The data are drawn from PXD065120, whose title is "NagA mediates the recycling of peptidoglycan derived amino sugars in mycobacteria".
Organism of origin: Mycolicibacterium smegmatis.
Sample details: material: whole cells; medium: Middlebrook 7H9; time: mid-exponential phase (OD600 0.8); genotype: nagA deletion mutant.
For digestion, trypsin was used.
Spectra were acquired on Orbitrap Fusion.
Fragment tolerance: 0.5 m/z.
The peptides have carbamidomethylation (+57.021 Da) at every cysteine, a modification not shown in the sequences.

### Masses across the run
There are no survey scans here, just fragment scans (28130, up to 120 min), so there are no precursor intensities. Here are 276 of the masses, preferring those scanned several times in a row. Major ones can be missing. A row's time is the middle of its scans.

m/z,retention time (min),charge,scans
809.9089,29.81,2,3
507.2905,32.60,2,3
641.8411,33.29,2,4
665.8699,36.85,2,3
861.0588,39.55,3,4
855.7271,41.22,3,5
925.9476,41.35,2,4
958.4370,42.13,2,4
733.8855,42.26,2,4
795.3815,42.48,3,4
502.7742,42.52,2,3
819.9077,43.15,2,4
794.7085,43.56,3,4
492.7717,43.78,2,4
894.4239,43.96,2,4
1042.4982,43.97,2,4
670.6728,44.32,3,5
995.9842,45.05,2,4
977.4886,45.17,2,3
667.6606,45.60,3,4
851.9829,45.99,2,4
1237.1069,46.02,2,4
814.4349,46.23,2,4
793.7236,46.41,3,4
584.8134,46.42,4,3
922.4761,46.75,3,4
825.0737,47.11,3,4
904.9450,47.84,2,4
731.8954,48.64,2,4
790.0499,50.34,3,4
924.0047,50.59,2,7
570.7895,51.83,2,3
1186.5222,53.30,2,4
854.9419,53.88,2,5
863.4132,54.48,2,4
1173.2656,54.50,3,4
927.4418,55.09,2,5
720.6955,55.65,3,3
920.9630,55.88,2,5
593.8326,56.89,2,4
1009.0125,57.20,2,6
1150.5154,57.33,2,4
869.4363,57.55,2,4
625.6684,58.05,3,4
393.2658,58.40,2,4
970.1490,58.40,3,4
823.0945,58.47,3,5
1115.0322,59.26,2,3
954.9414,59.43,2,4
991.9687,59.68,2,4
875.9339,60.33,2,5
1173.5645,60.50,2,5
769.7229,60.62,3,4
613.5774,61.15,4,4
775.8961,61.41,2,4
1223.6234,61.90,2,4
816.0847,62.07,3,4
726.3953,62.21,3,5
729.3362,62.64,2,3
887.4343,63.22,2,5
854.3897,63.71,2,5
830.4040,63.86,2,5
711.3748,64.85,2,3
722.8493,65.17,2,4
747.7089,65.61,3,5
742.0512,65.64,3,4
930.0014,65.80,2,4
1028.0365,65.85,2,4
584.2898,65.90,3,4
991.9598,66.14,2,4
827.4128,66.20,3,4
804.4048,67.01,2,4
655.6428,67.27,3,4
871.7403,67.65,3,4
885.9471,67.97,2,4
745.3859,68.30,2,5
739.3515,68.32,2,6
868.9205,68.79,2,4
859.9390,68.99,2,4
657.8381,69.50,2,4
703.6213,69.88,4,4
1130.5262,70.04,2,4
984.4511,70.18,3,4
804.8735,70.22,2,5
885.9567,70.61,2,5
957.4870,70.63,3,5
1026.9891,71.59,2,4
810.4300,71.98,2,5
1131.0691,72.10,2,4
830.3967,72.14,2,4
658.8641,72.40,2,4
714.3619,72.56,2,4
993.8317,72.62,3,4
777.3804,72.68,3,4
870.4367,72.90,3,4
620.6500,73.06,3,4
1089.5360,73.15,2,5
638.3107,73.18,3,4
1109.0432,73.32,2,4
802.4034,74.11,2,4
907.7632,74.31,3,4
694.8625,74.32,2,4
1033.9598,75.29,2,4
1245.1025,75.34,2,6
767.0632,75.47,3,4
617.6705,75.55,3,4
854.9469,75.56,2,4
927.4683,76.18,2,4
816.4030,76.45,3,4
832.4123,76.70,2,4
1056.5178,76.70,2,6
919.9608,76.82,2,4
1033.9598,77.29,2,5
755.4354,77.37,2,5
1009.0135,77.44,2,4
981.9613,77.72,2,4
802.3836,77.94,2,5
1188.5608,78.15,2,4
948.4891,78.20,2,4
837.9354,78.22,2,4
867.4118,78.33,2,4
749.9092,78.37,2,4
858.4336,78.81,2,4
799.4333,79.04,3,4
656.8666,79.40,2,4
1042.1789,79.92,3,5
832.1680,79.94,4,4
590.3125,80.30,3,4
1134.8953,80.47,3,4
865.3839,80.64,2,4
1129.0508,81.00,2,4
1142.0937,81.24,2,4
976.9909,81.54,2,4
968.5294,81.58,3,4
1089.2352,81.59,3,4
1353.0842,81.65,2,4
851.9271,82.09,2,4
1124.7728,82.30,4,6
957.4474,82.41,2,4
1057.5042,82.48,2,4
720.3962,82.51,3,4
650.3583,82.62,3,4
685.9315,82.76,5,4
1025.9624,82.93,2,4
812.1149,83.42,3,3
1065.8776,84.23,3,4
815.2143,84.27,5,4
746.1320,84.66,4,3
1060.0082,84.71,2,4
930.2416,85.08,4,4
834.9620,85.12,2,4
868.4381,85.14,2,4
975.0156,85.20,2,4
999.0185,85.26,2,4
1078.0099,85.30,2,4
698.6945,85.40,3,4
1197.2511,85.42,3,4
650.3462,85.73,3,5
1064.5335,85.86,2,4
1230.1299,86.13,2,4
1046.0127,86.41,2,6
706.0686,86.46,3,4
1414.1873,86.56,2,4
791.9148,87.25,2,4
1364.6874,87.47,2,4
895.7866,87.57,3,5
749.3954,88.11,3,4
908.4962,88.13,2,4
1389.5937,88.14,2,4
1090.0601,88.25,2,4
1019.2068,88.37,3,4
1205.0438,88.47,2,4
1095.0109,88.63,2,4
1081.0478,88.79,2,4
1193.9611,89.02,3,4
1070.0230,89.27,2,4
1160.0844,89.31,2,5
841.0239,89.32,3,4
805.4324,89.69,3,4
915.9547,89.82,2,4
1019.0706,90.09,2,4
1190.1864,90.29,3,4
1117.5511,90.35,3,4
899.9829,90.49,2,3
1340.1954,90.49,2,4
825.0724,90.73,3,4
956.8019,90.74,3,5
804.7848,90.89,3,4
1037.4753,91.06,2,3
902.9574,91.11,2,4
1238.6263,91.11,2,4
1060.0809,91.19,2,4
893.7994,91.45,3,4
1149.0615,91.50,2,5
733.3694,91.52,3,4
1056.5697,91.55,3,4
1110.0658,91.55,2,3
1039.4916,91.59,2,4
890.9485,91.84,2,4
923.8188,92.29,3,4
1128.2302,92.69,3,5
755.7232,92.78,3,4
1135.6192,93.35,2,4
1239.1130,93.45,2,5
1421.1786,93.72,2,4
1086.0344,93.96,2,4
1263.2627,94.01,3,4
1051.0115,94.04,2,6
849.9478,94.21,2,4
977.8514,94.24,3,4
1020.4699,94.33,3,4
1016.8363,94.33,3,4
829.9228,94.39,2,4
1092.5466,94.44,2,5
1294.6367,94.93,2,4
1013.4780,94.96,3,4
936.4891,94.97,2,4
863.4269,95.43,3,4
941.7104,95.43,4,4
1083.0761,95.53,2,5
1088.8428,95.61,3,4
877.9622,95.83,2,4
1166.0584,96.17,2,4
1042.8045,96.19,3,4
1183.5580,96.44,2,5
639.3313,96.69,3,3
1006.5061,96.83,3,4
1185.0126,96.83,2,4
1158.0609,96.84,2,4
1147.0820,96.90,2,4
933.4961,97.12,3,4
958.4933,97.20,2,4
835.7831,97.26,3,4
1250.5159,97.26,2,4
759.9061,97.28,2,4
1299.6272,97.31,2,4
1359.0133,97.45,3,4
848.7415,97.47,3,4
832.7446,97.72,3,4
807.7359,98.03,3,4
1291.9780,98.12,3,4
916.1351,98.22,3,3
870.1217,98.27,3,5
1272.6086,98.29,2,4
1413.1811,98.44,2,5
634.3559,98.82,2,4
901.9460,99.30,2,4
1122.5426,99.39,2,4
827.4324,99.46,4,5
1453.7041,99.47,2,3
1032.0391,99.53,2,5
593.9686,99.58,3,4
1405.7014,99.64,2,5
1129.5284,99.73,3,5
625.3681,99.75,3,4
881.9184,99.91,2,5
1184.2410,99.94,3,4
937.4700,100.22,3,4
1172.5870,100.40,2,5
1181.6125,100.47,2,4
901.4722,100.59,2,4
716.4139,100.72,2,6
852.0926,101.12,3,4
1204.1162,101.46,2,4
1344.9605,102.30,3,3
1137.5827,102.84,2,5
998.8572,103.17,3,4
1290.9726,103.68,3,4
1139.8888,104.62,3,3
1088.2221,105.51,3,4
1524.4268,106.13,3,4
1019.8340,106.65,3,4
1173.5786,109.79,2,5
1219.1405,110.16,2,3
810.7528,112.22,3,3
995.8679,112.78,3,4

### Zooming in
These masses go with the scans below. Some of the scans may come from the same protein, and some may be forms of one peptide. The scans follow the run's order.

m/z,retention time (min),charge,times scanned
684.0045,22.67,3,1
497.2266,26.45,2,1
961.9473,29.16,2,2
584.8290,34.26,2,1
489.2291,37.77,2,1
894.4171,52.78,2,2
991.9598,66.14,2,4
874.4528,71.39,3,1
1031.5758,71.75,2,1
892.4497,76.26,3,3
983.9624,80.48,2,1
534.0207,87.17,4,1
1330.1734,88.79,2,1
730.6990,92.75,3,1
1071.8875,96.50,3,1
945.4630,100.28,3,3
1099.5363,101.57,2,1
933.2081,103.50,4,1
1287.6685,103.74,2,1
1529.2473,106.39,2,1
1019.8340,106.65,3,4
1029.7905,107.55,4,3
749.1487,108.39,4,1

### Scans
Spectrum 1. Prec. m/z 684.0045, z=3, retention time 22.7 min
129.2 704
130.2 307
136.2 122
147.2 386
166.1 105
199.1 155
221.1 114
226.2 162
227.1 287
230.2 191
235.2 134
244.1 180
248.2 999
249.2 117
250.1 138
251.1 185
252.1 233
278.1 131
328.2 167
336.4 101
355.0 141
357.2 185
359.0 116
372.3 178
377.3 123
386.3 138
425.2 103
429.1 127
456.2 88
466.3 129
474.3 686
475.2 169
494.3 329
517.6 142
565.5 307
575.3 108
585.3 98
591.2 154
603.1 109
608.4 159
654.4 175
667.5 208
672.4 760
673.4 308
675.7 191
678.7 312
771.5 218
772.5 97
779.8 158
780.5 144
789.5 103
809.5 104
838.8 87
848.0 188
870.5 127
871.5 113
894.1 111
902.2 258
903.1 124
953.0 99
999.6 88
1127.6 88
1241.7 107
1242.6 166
Peak identities: 129.2 = y1-H2O; 136.2 = immonium Y; 147.2 = y1; 226.2 = b2-H2O; 227.1 = b2-NH3; 230.2 = y2-H2O; 244.1 = b2; 248.2 = y2; 357.2 = b3; 377.3 = y3; 386.3 = b6++; 466.3 = a4; 474.3 = y4; 475.2 = y4 M+1; 494.3 = b4; 565.5 = y14+++; 575.3 = y5; 591.2 = y10++; 608.4 = b5; 654.4 = y6-H2O; 672.4 = y6; 673.4 = y6 M+1; 771.5 = b6; 772.5 = b6 M+1; 809.5 = y7; 870.5 = b7; 902.2 = b15++; 999.6 = b8; 1127.6 = b9; 1241.7 = b10
Plausible peptides:
1. KDIHNYVEQNHPTPETK [very high]
From: Aconitate hydratase A (acnA, A0QX20)

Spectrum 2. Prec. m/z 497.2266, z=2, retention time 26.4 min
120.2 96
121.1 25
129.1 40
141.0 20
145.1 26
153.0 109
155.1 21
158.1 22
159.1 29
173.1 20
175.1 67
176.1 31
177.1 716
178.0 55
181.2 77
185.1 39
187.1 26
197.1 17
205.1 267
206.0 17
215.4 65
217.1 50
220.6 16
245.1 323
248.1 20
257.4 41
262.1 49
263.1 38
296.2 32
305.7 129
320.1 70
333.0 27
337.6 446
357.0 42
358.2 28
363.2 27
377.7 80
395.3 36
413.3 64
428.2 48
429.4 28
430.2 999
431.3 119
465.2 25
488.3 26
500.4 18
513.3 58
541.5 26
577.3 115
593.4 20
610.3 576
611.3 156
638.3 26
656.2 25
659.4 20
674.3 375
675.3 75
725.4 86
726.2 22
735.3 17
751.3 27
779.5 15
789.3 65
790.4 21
Peak identities: 120.2 = immonium F; 158.1 = y1-NH3; 175.1 = y1; 177.1 = a2; 187.1 = b2-H2O; 205.1 = b2; 245.1 = y2-NH3; 262.1 = y2; 320.1 = b3; 337.6 = y6++; 413.3 = y4-NH3; 430.2 = y4; 431.3 = y4 M+1; 488.3 = precursor-H2O++; 577.3 = y5; 674.3 = y6; 675.3 = y6 M+1; 789.3 = y7; 790.4 = y7 M+1
Plausible peptides:
1. GFDPM[Oxidation]PASR [very high]
From: 3-hydroxyisobutyrate dehydrogenase (mmsB, A0QSJ0)

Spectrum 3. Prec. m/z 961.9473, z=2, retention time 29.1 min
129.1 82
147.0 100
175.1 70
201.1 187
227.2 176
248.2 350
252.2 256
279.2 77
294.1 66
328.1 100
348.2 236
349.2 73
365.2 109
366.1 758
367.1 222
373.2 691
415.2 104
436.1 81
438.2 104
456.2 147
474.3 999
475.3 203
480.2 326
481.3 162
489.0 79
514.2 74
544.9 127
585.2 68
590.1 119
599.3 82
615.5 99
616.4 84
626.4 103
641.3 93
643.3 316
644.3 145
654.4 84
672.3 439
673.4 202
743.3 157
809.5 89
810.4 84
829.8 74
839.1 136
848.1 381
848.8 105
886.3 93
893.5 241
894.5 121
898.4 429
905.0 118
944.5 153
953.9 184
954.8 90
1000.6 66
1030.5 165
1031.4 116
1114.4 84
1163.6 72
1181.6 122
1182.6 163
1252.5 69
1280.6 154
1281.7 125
Compared with scan 1, this peptide measures about 127.11 Da lighter. The peaks in common include scan 1's y1, y2, y4, y6 and y7. Moved by the same mass: scan 1's b9 to 1000.6 (b8 here), b10 to 1114.4 (b9 here).
Peak identities: 129.1 = y1-H2O; 147.0 = y1; 201.1 = a2; 248.2 = y2; 348.2 = b3-H2O; 366.1 = b3; 367.1 = b3 M+1; 456.2 = y4-H2O; 474.3 = y4; 475.3 = y4 M+1; 480.2 = b4; 626.4 = b10++ or b5-NH3; 643.3 = b5; 644.3 = b5 M+1; 654.4 = y6-H2O; 672.3 = y6; 673.4 = y6 M+1; 809.5 = y7; 848.1 = y14++; 1000.6 = b8; 1114.4 = b9; 1163.6 = y10-H2O; 1181.6 = y10; 1280.6 = y11; 1281.7 = y11 M+1
Plausible peptides:
1. DIHNYVEQ[Deamidated]NHPTPETK [moderate]
2. DIHNYVEQN[Deamidated]HPTPETK [very low]
From: Aconitate hydratase A (acnA, A0QX20)

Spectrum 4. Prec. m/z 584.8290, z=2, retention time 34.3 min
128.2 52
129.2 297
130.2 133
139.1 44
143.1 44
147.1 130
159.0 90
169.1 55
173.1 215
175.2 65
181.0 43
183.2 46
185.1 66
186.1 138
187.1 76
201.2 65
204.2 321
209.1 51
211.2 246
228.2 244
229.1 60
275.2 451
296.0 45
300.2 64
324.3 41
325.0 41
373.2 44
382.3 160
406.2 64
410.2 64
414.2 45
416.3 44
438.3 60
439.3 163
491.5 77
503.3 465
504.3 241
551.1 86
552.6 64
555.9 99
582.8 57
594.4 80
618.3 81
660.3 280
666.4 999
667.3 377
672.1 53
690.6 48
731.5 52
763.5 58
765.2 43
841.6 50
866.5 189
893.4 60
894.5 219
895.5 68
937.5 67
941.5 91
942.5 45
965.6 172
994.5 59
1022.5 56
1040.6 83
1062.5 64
Peak identities: 129.2 = y1-H2O; 147.1 = y1; 186.1 = y2-H2O; 204.2 = y2; 211.2 = b2-NH3; 228.2 = b2; 275.2 = y3; 382.3 = b7++; 406.2 = y4; 410.2 = a4; 438.3 = b4; 503.3 = y5; 618.3 = y6; 666.4 = b6; 667.3 = b6 M+1; 731.5 = y7; 763.5 = b7; 894.5 = b8; 895.5 = b8 M+1; 941.5 = y9; 942.5 = y9 M+1; 965.6 = b9; 1022.5 = b10
Plausible peptides:
1. ARPILDPMAGK [very high]
From: 3-hydroxyisobutyrate dehydrogenase (mmsB, A0QSJ0)

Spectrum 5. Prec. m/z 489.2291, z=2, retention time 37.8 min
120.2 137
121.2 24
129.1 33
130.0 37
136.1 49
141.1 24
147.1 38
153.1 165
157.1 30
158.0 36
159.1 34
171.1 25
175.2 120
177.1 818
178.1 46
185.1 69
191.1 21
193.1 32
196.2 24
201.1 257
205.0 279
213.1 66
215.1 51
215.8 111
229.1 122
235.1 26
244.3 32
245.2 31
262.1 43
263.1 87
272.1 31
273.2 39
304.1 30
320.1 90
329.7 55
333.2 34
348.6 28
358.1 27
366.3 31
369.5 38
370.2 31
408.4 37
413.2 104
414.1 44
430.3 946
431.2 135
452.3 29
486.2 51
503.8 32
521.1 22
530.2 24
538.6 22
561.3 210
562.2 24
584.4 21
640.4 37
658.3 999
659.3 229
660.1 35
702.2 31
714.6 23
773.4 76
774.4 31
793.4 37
Relative to scan 2, the neutral mass is about 16.00 Da lighter. Shared peaks include scan 2's b2, b3, y1, y2 and y4. Moved by the same mass: scan 2's y5 to 561.3, y6 to 658.3, y7 to 773.4.
Peak identities: 120.2 = immonium F; 157.1 = y1-H2O; 175.2 = y1; 177.1 = a2; 205.0 = b2; 215.8 = y4++; 262.1 = y2; 320.1 = b3; 333.2 = y3; 413.2 = y4-NH3; 430.3 = y4; 431.2 = y4 M+1; 530.2 = b5-H2O; 561.3 = y5; 562.2 = y5 M+1; 640.4 = y6-H2O; 658.3 = y6; 659.3 = y6 M+1; 773.4 = y7; 774.4 = y7 M+1
Plausible peptides:
1. GFDPMPASR [very high]
From: 3-hydroxyisobutyrate dehydrogenase (mmsB, A0QSJ0)

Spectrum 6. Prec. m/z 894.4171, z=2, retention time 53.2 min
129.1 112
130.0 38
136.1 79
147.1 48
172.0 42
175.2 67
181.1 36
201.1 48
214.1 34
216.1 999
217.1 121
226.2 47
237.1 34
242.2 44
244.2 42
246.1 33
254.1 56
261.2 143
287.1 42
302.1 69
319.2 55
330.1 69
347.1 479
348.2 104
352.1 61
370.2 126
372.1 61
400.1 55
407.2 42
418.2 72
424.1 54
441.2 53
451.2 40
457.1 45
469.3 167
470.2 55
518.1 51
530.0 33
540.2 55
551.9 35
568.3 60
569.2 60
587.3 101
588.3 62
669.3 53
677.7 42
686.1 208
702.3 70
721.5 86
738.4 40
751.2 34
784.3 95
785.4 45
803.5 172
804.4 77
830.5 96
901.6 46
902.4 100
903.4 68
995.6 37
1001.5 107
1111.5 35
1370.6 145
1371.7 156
Peak identities: 129.1 = y1-H2O; 136.1 = immonium Y; 147.1 = y1; 216.1 = b2; 244.2 = y2-NH3; 261.2 = y2; 319.2 = a3; 330.1 = b3-NH3; 347.1 = b3; 400.1 = b4-H2O; 407.2 = y3-NH3; 418.2 = b4; 424.1 = y3; 569.2 = y4-H2O; 587.3 = y4; 686.1 = y12++; 702.3 = y5; 721.5 = y13++; 803.5 = y6; 804.4 = y6 M+1; 902.4 = y7; 903.4 = y7 M+1; 1001.5 = y8; 1111.5 = y9-H2O; 1370.6 = y12; 1371.7 = y12 M+1
Plausible peptides:
1. TNMAPGSQVVTDYYNK [very high]
From: Aconitate hydratase A (acnA, A0QX20)

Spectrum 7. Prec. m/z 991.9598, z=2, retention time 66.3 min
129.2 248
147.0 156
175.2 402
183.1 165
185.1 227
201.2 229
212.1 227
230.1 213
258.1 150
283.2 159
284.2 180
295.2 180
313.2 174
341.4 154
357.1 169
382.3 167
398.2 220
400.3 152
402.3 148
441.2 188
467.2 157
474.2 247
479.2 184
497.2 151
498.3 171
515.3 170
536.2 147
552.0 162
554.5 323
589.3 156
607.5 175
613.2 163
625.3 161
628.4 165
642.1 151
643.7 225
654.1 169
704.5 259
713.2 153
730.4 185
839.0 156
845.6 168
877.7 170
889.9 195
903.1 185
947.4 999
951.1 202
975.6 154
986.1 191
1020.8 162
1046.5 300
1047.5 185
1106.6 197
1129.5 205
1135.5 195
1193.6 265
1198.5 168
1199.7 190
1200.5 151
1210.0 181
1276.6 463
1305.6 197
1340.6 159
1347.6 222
Peak identities: 129.2 = b2; 175.2 = y1; 212.1 = b3-H2O; 230.1 = b3; 283.2 = b4-H2O; 441.2 = b6-H2O; 474.2 = y4; 554.5 = b7-H2O; 589.3 = y5; 625.3 = b8-H2O; 704.5 = y6; 877.7 = y17++; 947.4 = y9; 1046.5 = y10; 1047.5 = y10 M+1; 1193.6 = y11; 1340.6 = y12
Plausible peptides:
1. GATAGTLAFM[Oxidation]VGGEDDAVER [very high]
From: 3-hydroxyisobutyrate dehydrogenase (mmsB, A0QSJ0)

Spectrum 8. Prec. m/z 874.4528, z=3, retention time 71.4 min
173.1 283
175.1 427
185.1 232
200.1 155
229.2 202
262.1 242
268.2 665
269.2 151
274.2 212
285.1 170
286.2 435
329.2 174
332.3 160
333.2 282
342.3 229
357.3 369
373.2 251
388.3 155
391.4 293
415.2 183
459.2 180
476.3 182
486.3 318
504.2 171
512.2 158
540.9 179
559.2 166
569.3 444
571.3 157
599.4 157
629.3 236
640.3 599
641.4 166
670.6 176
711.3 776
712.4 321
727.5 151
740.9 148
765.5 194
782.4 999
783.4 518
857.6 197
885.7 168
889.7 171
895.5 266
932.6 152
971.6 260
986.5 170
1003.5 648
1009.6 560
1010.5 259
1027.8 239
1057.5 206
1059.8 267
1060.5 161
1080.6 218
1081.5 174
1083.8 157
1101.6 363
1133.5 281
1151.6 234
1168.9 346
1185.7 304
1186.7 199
Peak identities: 173.1 = b2; 175.1 = y1; 268.2 = b3-H2O; 274.2 = y2; 285.1 = y5++; 286.2 = b3; 329.2 = a4; 357.3 = b4; 476.3 = a5; 486.3 = b5-H2O; 504.2 = b5; 512.2 = y4; 540.9 = y11++; 569.3 = y5; 599.4 = b6-H2O; 640.3 = y6; 641.4 = y6 M+1; 670.6 = b14++; 711.3 = y7; 712.4 = y7 M+1; 765.5 = y8-NH3; 782.4 = y8; 783.4 = y8 M+1; 889.7 = y18++; 895.5 = y9; 1009.6 = y10; 1010.5 = y10 M+1; 1059.8 = y22++; 1080.6 = y11; 1081.5 = y11 M+1; 1133.5 = y23++ or y12-H2O; 1151.6 = y12; 1168.9 = y24++; 1185.7 = b12; 1186.7 = b12 M+1
Plausible peptides:
1. ATIAFLGLGHM[Oxidation]GGPMAANLAAAGHTVR [moderate]
2. ATIAFLGLGHMGGPM[Oxidation]AANLAAAGHTVR [very low]
From: 3-hydroxyisobutyrate dehydrogenase (mmsB, A0QSJ0)

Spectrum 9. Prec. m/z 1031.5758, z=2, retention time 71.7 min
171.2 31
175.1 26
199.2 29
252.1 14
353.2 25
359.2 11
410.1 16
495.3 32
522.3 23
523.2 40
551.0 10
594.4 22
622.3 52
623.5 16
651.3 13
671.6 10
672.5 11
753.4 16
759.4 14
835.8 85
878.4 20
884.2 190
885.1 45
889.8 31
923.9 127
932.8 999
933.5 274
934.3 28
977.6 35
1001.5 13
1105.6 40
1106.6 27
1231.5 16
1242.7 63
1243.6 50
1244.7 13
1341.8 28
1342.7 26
Peak identities: 171.2 = a2; 175.1 = y1; 199.2 = b2; 359.2 = y3; 522.3 = y4; 523.2 = a6; 651.3 = y5; 835.8 = y15++; 878.4 = y7; 884.2 = y16++; 923.9 = y17-H2O++ or y17-NH3++; 932.8 = y17++; 977.6 = y8; 1105.6 = y9; 1106.6 = y9 M+1; 1242.7 = y10; 1243.6 = y10 M+1; 1341.8 = y11; 1342.7 = y11 M+1
Plausible peptides:
1. VVPPGTGIVHQVNIEYLAR [very high]
From: Aconitate hydratase A (acnA, A0QX20)

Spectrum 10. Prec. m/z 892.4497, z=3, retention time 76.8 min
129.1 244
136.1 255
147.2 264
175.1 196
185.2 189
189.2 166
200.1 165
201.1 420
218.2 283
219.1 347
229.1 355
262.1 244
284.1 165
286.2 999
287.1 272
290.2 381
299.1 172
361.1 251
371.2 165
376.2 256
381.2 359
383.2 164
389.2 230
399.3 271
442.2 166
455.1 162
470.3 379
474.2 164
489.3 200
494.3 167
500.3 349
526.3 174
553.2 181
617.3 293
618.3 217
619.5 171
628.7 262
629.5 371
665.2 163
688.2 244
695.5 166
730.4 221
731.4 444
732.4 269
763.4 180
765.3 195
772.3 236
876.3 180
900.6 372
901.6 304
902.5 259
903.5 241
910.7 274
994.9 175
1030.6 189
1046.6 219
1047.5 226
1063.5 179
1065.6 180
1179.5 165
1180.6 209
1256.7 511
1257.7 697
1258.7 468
Peak identities: 129.1 = y1-H2O; 136.1 = immonium Y; 147.2 = y1; 201.1 = a2; 218.2 = y2; 229.1 = b2; 286.2 = b3; 371.2 = a4; 381.2 = y3; 383.2 = y7++; 399.3 = b4; 470.3 = b5; 494.3 = y4; 617.3 = b6; 731.4 = a8; 765.3 = y7; 772.3 = y16++; 900.6 = y19-H2O++; 902.5 = y8; 994.9 = y21++; 1046.6 = y10; 1256.7 = y12
Plausible peptides:
1. DLGLAM[Oxidation]AAVSSTGASAPLGSHAAEIYAK [very high]
From: 3-hydroxyisobutyrate dehydrogenase (mmsB, A0QSJ0)

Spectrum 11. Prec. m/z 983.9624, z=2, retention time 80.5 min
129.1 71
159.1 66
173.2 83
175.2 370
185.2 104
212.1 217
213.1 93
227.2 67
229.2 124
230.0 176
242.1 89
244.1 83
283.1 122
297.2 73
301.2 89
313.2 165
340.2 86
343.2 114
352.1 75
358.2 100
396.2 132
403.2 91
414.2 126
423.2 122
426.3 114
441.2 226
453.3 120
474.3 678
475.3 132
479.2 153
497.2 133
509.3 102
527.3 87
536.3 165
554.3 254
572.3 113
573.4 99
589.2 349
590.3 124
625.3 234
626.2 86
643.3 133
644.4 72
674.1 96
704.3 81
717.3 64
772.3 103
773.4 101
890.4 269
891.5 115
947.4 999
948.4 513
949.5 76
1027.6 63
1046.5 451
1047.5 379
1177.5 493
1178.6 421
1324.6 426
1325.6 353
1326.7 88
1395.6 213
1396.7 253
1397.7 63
Against scan 7, this peptide measures about 15.99 Da lighter. The peaks in common include that scan's b2, b3, y1, y4, y5, y6, y9 and y10. Moved by the same mass: scan 7's y11 to 1177.5, y12 to 1324.6.
Peak identities: 129.1 = b2; 175.2 = y1; 212.1 = b3-H2O; 230.0 = b3; 283.1 = b4-H2O; 301.2 = b4; 340.2 = b5-H2O; 358.2 = b5; 403.2 = y3; 441.2 = b6-H2O; 474.3 = y4; 475.3 = y4 M+1; 554.3 = b7-H2O; 572.3 = b7; 589.2 = y5; 590.3 = y5 M+1; 625.3 = b8-H2O; 626.2 = b8-H2O M+1; 643.3 = b8; 644.4 = b8 M+1; 704.3 = y6; 772.3 = b9-H2O; 890.4 = y8; 891.5 = y8 M+1; 947.4 = y9; 948.4 = y9 M+1; 1046.5 = y10; 1047.5 = y10 M+1; 1177.5 = y11; 1178.6 = y11 M+1; 1324.6 = y12; 1325.6 = y12 M+1; 1395.6 = y13
Plausible peptides:
1. GATAGTLAFMVGGEDDAVER [very high]
From: 3-hydroxyisobutyrate dehydrogenase (mmsB, A0QSJ0)

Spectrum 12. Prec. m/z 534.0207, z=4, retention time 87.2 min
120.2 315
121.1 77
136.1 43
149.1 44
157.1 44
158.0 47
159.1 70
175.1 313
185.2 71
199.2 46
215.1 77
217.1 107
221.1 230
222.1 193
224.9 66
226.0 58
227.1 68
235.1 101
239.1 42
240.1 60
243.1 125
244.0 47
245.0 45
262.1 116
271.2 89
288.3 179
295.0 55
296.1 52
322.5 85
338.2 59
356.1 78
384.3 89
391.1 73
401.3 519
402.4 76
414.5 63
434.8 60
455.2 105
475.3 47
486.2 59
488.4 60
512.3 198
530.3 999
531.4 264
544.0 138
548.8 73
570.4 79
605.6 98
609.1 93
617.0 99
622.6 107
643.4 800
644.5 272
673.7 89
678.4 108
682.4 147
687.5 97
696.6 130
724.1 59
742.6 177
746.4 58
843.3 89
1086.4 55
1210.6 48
Peak identities: 120.2 = immonium F; 157.1 = y1-H2O; 158.0 = y1-NH3; 175.1 = y1; 262.1 = b2; 271.2 = y2-NH3; 288.3 = y2; 322.5 = y5++; 384.3 = y3-NH3; 391.1 = b3; 401.3 = y3; 402.4 = y3 M+1; 486.2 = b8++; 512.3 = y4-H2O; 530.3 = y4; 531.4 = y4 M+1; 544.0 = b9++; 643.4 = y5; 644.5 = y5 M+1; 687.5 = b12-H2O++; 696.6 = b12++; 742.6 = y6; 843.3 = b7; 1086.4 = b9
Plausible peptides:
1. FNEEHADKDFSAVIELLR [very high]
From: 3-hydroxyisobutyrate dehydrogenase (mmsB, A0QSJ0)

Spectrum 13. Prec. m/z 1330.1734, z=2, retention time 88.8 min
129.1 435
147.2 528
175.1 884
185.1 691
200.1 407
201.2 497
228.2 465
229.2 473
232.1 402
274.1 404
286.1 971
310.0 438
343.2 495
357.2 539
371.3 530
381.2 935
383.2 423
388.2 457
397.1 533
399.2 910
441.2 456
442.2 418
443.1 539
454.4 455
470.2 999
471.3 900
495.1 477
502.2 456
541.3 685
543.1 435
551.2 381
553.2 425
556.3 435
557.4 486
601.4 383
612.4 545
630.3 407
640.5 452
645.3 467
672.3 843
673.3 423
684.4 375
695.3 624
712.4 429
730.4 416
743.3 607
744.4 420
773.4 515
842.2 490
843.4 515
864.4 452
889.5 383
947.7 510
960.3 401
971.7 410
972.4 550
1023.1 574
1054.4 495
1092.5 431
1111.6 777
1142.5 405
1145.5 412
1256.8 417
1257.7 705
Relative to scan 10, this peptide measures about 16.00 Da lighter. Recurring here: scan 10's b2, b3, b4, b5, y1, y3 and y12.
Peak identities: 129.1 = y1-H2O; 147.2 = y1; 200.1 = y2-H2O; 229.2 = b2; 286.1 = b3; 381.2 = y3; 399.2 = b4; 470.2 = b5; 672.3 = b7; 673.3 = b7 M+1; 743.3 = b8; 1256.8 = y12
Plausible peptides:
1. DLGLAMAAVSSTGASAPLGSHAAEIYAK [high]
From: 3-hydroxyisobutyrate dehydrogenase (mmsB, A0QSJ0)

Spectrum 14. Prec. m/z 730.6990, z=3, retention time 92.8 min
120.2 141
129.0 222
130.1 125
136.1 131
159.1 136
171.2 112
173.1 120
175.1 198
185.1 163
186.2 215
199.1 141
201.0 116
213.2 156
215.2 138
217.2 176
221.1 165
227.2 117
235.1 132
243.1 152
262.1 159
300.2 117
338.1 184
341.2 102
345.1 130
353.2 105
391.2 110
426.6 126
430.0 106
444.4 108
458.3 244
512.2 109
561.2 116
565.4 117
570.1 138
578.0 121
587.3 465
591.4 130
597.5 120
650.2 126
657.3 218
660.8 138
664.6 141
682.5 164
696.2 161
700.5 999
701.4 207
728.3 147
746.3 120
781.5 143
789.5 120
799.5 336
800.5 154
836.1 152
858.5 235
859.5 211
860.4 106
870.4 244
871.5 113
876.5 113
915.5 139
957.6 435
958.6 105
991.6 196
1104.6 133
Relative to scan 12, the neutral mass is about 57.02 Da heavier. Shared peaks include scan 12's b2, b3 and b12++. Moved by the same mass: that scan's y2 to 345.1 (y3 here), y3 to 458.3 (y4 here), y4 to 587.3 (y5 here), y5 to 700.5 (y6 here), y6 to 799.5 (y7 here).
Peak identities: 262.1 = b2; 345.1 = y3; 391.2 = b3; 458.3 = y4; 587.3 = y5; 657.3 = b5; 660.8 = b11++; 696.2 = b12++; 700.5 = y6; 701.4 = y6 M+1; 728.3 = b6; 746.3 = b13++; 781.5 = y7-H2O; 799.5 = y7; 800.5 = y7 M+1; 836.1 = y15++; 870.4 = y8; 871.5 = y8 M+1; 957.6 = y9; 958.6 = y9 M+1; 1104.6 = y10
Plausible peptides:
1. FNEEHADKDFSAVIELLRG [very high]
From: 3-hydroxyisobutyrate dehydrogenase (mmsB, A0QSJ0)

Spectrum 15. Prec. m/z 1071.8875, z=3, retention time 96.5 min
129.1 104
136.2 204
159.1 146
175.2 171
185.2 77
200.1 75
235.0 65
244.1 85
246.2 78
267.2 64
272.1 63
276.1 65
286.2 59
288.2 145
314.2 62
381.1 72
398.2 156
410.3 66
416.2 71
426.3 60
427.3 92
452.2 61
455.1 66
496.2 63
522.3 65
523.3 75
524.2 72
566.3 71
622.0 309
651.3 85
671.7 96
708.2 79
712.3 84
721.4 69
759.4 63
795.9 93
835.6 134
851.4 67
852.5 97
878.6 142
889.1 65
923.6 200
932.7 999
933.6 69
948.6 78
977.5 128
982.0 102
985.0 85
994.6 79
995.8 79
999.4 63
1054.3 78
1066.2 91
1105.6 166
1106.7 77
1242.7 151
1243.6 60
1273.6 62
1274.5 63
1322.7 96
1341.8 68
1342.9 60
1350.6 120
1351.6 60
Relative to scan 9, this peptide measures about 1151.50 Da heavier. Shared peaks include scan 9's y5, y7, y8, y9, y10, y11, y15++ and y17++. Shifted by that mass: scan 9's b2 to 1350.6 (b12 here).
Peak identities: 136.2 = immonium Y; 159.1 = immonium W; 175.2 = y1; 244.1 = b2; 246.2 = y2; 522.3 = y4; 622.0 = y10++ or y17+++; 651.3 = y5; 671.7 = y11++; 835.6 = y15++; 878.6 = y7; 932.7 = y17++; 977.5 = y8; 982.0 = y18++; 1066.2 = precursor-H2O+++; 1105.6 = y9; 1106.7 = y9 M+1; 1242.7 = y10; 1243.6 = y10 M+1; 1322.7 = a12; 1341.8 = y11; 1342.9 = y11 M+1; 1350.6 = b12; 1351.6 = b12 M+1
Plausible peptides:
1. WGQGAFDDFKVVPPGTGIVHQVNIEYLAR [high]
From: Aconitate hydratase A (acnA, A0QX20)

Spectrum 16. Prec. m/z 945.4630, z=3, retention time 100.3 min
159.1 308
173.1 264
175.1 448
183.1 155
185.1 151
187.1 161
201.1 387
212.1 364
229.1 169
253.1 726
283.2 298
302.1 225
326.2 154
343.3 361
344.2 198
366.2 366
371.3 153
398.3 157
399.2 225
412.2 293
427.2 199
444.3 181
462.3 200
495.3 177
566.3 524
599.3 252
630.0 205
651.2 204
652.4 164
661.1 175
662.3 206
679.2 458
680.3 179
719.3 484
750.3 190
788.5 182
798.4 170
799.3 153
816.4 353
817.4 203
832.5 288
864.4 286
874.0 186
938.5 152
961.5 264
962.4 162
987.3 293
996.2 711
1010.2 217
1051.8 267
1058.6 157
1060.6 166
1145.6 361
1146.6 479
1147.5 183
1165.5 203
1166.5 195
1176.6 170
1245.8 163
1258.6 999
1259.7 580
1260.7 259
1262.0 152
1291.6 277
Peak identities: 159.1 = immonium W; 175.1 = y1; 229.1 = y2-NH3; 253.1 = b2; 326.2 = y3-NH3; 343.3 = y3; 366.2 = b3; 427.2 = y4-NH3; 444.3 = y4; 495.3 = b4; 566.3 = b5; 630.0 = y11++; 679.2 = b6; 680.3 = b6 M+1; 719.3 = y6; 750.3 = b7; 832.5 = y7; 864.4 = b8; 961.5 = y8; 962.4 = y8 M+1; 1058.6 = b19++; 1165.5 = b10; 1258.6 = y11; 1259.7 = y11 M+1; 1291.6 = y23++
Plausible peptides:
1. DHIEAIANWDPNAEPSIEIQFTPAR [very high]
From: Aconitate hydratase A (acnA, A0QX20)

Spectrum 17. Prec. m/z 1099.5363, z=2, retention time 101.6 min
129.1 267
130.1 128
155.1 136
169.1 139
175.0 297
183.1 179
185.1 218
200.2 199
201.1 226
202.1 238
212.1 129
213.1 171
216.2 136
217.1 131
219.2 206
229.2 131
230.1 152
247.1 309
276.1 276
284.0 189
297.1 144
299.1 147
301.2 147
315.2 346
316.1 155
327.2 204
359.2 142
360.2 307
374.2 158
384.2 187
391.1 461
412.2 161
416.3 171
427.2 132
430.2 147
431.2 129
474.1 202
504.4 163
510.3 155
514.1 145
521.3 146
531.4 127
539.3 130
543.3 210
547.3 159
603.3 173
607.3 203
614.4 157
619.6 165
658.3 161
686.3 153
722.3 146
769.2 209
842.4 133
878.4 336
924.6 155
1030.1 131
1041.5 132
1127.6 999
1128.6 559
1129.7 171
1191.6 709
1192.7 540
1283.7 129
Peak identities: 175.0 = y1; 185.1 = a2; 213.1 = b2; 360.2 = b3; 603.3 = b5; 607.3 = y5; 722.3 = y6; 1191.6 = y10; 1192.7 = y10 M+1
Plausible peptides:
1. VIM[Oxidation]QDFTGVPCIVDLATM[Oxidation]R [high]
From: Aconitate hydratase A (acnA, A0QX20)

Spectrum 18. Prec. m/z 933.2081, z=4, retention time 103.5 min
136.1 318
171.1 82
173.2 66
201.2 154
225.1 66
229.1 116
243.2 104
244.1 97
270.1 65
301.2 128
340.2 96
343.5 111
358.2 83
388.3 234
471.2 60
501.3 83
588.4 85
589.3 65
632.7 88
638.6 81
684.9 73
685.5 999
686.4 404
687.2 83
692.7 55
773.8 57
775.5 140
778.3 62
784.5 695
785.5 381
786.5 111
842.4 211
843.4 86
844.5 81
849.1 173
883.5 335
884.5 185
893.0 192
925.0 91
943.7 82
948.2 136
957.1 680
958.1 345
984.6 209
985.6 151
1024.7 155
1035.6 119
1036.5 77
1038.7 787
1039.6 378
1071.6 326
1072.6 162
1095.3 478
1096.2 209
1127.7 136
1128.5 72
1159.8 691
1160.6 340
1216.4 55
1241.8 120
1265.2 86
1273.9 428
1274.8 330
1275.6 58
Peak identities: 136.1 = immonium Y; 229.1 = a3; 301.2 = y3; 343.5 = y7++; 388.3 = y4; 501.3 = y5; 588.4 = y6; 638.6 = b16+++; 685.5 = y7; 686.4 = y7 M+1; 692.7 = b17+++; 775.5 = b13++; 784.5 = y8; 785.5 = y8 M+1; 842.4 = b7; 843.4 = b7 M+1; 849.1 = b14++; 883.5 = y9; 884.5 = y9 M+1; 957.1 = b16++; 984.6 = y10; 985.6 = y10 M+1; 1038.7 = b17++; 1071.6 = y11; 1072.6 = y11 M+1; 1095.3 = b18++; 1159.8 = b19++; 1216.4 = b20++; 1273.9 = b21++
Plausible peptides:
1. AQGM[Oxidation]WHDPEREPVFSEYLELDLSTVVPSISGPK [very high]
From: Aconitate hydratase A (acnA, A0QX20)

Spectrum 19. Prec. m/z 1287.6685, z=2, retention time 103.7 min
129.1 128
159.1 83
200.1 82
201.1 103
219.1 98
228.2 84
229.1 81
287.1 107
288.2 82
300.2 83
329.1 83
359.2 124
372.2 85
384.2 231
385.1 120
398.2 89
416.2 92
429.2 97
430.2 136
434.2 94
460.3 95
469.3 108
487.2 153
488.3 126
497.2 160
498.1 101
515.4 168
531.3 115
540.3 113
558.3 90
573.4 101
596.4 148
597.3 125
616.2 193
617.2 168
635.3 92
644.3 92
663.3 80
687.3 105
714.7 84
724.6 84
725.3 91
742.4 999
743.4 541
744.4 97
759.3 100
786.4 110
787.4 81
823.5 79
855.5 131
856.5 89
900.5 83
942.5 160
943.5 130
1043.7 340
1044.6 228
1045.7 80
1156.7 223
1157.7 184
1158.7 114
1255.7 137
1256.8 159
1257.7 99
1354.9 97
Peak identities: 129.1 = y1-H2O; 219.1 = a2; 228.2 = y2-H2O; 359.2 = y3; 434.2 = a5; 515.4 = b6-H2O; 531.3 = y5; 644.3 = b7-H2O; 742.4 = y7; 743.4 = y7 M+1; 786.4 = b9-H2O; 855.5 = y8; 856.5 = y8 M+1; 942.5 = y9; 1043.7 = y10; 1044.6 = y10 M+1; 1156.7 = y11; 1157.7 = y11 M+1; 1255.7 = y12; 1354.9 = y13
Plausible peptides:
1. VFGTGAEAASEAEVVITSLPNGDIVK [high]
From: 3-hydroxyisobutyrate dehydrogenase (mmsB, A0QSJ0)

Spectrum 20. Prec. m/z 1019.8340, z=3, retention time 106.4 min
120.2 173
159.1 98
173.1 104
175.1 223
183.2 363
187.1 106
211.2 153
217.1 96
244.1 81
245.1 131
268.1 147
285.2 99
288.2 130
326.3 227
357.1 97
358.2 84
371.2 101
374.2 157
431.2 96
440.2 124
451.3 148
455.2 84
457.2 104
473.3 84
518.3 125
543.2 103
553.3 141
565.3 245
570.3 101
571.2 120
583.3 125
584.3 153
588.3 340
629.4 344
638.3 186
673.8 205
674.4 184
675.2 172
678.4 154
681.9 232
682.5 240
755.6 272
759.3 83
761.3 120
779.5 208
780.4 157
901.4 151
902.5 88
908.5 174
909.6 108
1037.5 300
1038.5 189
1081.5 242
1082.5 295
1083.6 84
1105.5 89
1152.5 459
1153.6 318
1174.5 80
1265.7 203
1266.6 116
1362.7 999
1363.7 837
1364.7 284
Peak identities: 120.2 = immonium F; 173.1 = b2; 175.1 = y1; 268.1 = b3-H2O; 288.2 = y2; 440.2 = b5-NH3; 451.3 = y3; 457.2 = b5; 565.3 = y4; 570.3 = b6-H2O; 588.3 = b6; 678.4 = y5; 681.9 = y11++; 755.6 = y12++; 779.5 = y6; 901.4 = b9; 902.5 = b9 M+1; 908.5 = y7; 909.6 = y7 M+1; 1037.5 = y8; 1038.5 = y8 M+1; 1105.5 = b11; 1152.5 = y9; 1153.6 = y9 M+1; 1174.5 = b12-H2O; 1265.7 = y10; 1266.6 = y10 M+1; 1362.7 = y11; 1363.7 = y11 M+1
Plausible peptides:
1. ATLGNMSPEFGSTAAIFPIDEETINYLR [very high]
From: Aconitate hydratase A (acnA, A0QX20)

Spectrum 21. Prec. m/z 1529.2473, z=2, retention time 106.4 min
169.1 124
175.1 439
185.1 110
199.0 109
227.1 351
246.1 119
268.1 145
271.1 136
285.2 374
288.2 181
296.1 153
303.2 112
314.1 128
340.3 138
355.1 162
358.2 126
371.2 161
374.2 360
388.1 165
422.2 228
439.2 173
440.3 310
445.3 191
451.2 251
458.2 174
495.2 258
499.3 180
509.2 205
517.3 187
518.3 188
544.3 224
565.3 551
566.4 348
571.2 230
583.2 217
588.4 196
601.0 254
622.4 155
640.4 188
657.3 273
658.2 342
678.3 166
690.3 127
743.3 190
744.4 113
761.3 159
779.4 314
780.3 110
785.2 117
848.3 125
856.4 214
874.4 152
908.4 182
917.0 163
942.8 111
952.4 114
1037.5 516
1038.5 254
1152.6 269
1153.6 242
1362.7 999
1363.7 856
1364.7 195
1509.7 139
The same neutral mass as scan 20, at another charge and at about the same time. Shared peaks include scan 20's y3, y4, y5, y6, y7, y8, y9 and y11.
Peak identities: 175.1 = y1; 268.1 = b3-H2O; 271.1 = y2-NH3; 288.2 = y2; 439.2 = b5-H2O; 440.3 = b5-NH3; 451.2 = y3; 565.3 = y4; 571.2 = b6-NH3; 657.3 = b7-H2O; 658.2 = b7-NH3; 678.3 = y5; 761.3 = y6-H2O; 779.4 = y6; 780.3 = y6 M+1; 908.4 = y7; 1037.5 = y8; 1038.5 = y8 M+1; 1152.6 = y9; 1153.6 = y9 M+1; 1362.7 = y11; 1363.7 = y11 M+1; 1509.7 = y12
Plausible peptides:
1. ATLGNMSPEFGSTAAIFPIDEETINYLR [high]
From: Aconitate hydratase A (acnA, A0QX20)

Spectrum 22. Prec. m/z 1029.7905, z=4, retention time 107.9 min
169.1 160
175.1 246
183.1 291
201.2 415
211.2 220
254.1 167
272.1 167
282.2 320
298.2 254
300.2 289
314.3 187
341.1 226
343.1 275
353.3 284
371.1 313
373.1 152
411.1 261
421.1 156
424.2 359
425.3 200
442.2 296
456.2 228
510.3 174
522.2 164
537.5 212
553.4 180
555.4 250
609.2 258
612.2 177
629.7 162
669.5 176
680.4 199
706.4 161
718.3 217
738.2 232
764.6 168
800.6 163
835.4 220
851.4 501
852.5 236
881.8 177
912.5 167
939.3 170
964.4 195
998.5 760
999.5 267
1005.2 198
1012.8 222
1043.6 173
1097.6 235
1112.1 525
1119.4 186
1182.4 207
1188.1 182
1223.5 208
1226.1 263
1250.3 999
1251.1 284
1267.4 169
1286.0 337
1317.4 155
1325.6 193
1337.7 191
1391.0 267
Peak identities: 175.1 = y1; 183.1 = b2-H2O; 201.2 = b2; 272.1 = a3; 282.2 = b3-H2O; 300.2 = b3; 371.1 = b4; 424.2 = b5-H2O; 442.2 = b5; 522.2 = y4; 555.4 = b6; 609.2 = y5; 669.5 = b8; 680.4 = y6; 851.4 = y8; 852.5 = y8 M+1; 998.5 = y9; 999.5 = y9 M+1; 1097.6 = y10; 1188.1 = y34+++; 1250.3 = y23++; 1286.0 = y24++; 1325.6 = y12; 1391.0 = y26++
Plausible peptides:
1. EAVAALGGDPNKVNPLAPAELVIDHSVILDVFGNASAFER [very high]
From: Aconitate hydratase A (acnA, A0QX20)

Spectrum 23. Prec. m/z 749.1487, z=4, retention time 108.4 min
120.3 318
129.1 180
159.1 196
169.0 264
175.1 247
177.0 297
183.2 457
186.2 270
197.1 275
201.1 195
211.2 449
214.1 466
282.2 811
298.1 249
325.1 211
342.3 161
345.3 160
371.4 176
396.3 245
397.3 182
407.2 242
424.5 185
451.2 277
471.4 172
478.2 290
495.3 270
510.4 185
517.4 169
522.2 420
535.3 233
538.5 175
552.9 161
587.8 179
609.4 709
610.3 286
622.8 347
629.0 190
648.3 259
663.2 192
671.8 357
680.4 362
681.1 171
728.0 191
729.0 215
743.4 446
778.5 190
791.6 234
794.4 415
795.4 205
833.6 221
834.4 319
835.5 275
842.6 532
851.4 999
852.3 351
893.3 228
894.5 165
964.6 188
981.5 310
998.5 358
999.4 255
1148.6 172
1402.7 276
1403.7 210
Compared with scan 22, the neutral mass is about 1122.57 Da lighter. Shared peaks include that scan's y1, y4, y5, y6, y8 and y9.
Peak identities: 120.3 = immonium F; 175.1 = y1; 186.2 = a2; 197.1 = b2-NH3; 214.1 = b2; 396.3 = a4; 407.2 = b4-NH3; 451.2 = y3; 478.2 = b5-NH3; 495.3 = b5; 522.2 = y4; 609.4 = y5; 610.3 = y5 M+1; 680.4 = y6; 729.0 = b14++; 778.5 = b15++; 794.4 = y7; 795.4 = y7 M+1; 851.4 = y8; 852.3 = y8 M+1; 998.5 = y9; 999.4 = y9 M+1; 1148.6 = b22-H2O++
Plausible peptides:
1. VNPLAPAELVIDHSVILDVFGNASAFER [very high]
From: Aconitate hydratase A (acnA, A0QX20)

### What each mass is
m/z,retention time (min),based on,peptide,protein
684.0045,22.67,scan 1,KDIHNYVEQNHPTPETK,acnA
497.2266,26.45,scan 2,GFDPM[Oxidation]PASR,mmsB
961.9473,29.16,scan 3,DIHNYVEQ[Deamidated]NHPTPETK (site uncertain),acnA
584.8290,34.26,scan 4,ARPILDPMAGK,mmsB
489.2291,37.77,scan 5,GFDPMPASR,mmsB
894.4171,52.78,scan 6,TNMAPGSQVVTDYYNK,acnA
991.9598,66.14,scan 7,GATAGTLAFM[Oxidation]VGGEDDAVER,mmsB
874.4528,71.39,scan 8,ATIAFLGLGHM[Oxidation]GGPMAANLAAAGHTVR (site uncertain),mmsB
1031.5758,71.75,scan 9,VVPPGTGIVHQVNIEYLAR,acnA
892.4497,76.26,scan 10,DLGLAM[Oxidation]AAVSSTGASAPLGSHAAEIYAK,mmsB
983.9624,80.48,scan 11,GATAGTLAFMVGGEDDAVER,mmsB
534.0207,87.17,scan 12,FNEEHADKDFSAVIELLR,mmsB
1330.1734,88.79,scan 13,DLGLAMAAVSSTGASAPLGSHAAEIYAK,mmsB
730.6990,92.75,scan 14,FNEEHADKDFSAVIELLRG,mmsB
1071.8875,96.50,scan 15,WGQGAFDDFKVVPPGTGIVHQVNIEYLAR,acnA
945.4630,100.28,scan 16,DHIEAIANWDPNAEPSIEIQFTPAR,acnA
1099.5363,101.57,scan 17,VIM[Oxidation]QDFTGVPCIVDLATM[Oxidation]R,acnA
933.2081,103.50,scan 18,AQGM[Oxidation]WHDPEREPVFSEYLELDLSTVVPSISGPK,acnA
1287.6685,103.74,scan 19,VFGTGAEAASEAEVVITSLPNGDIVK,mmsB
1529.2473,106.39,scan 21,ATLGNMSPEFGSTAAIFPIDEETINYLR,acnA
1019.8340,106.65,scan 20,ATLGNMSPEFGSTAAIFPIDEETINYLR,acnA
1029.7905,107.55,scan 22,EAVAALGGDPNKVNPLAPAELVIDHSVILDVFGNASAFER,acnA
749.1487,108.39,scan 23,VNPLAPAELVIDHSVILDVFGNASAFER,acnA

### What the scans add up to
- Scans 1, 3, 6, 9, 15, 16, 17, 18, 20, 21, 22 and 23: 11 peptides of Aconitate hydratase A (acnA, A0QX20). These scans cover residues 64-147, 165-193, 300-327, 345-377, 394-410 and 510-525 of its 943 residues.
- Scans 2, 4, 5, 7, 8, 10, 11, 12, 13, 14 and 19: 8 peptides of 3-hydroxyisobutyrate dehydrogenase (mmsB, A0QSJ0). These scans cover residues 2-37, 47-72, 124-154 and 244-290 of its 290 residues.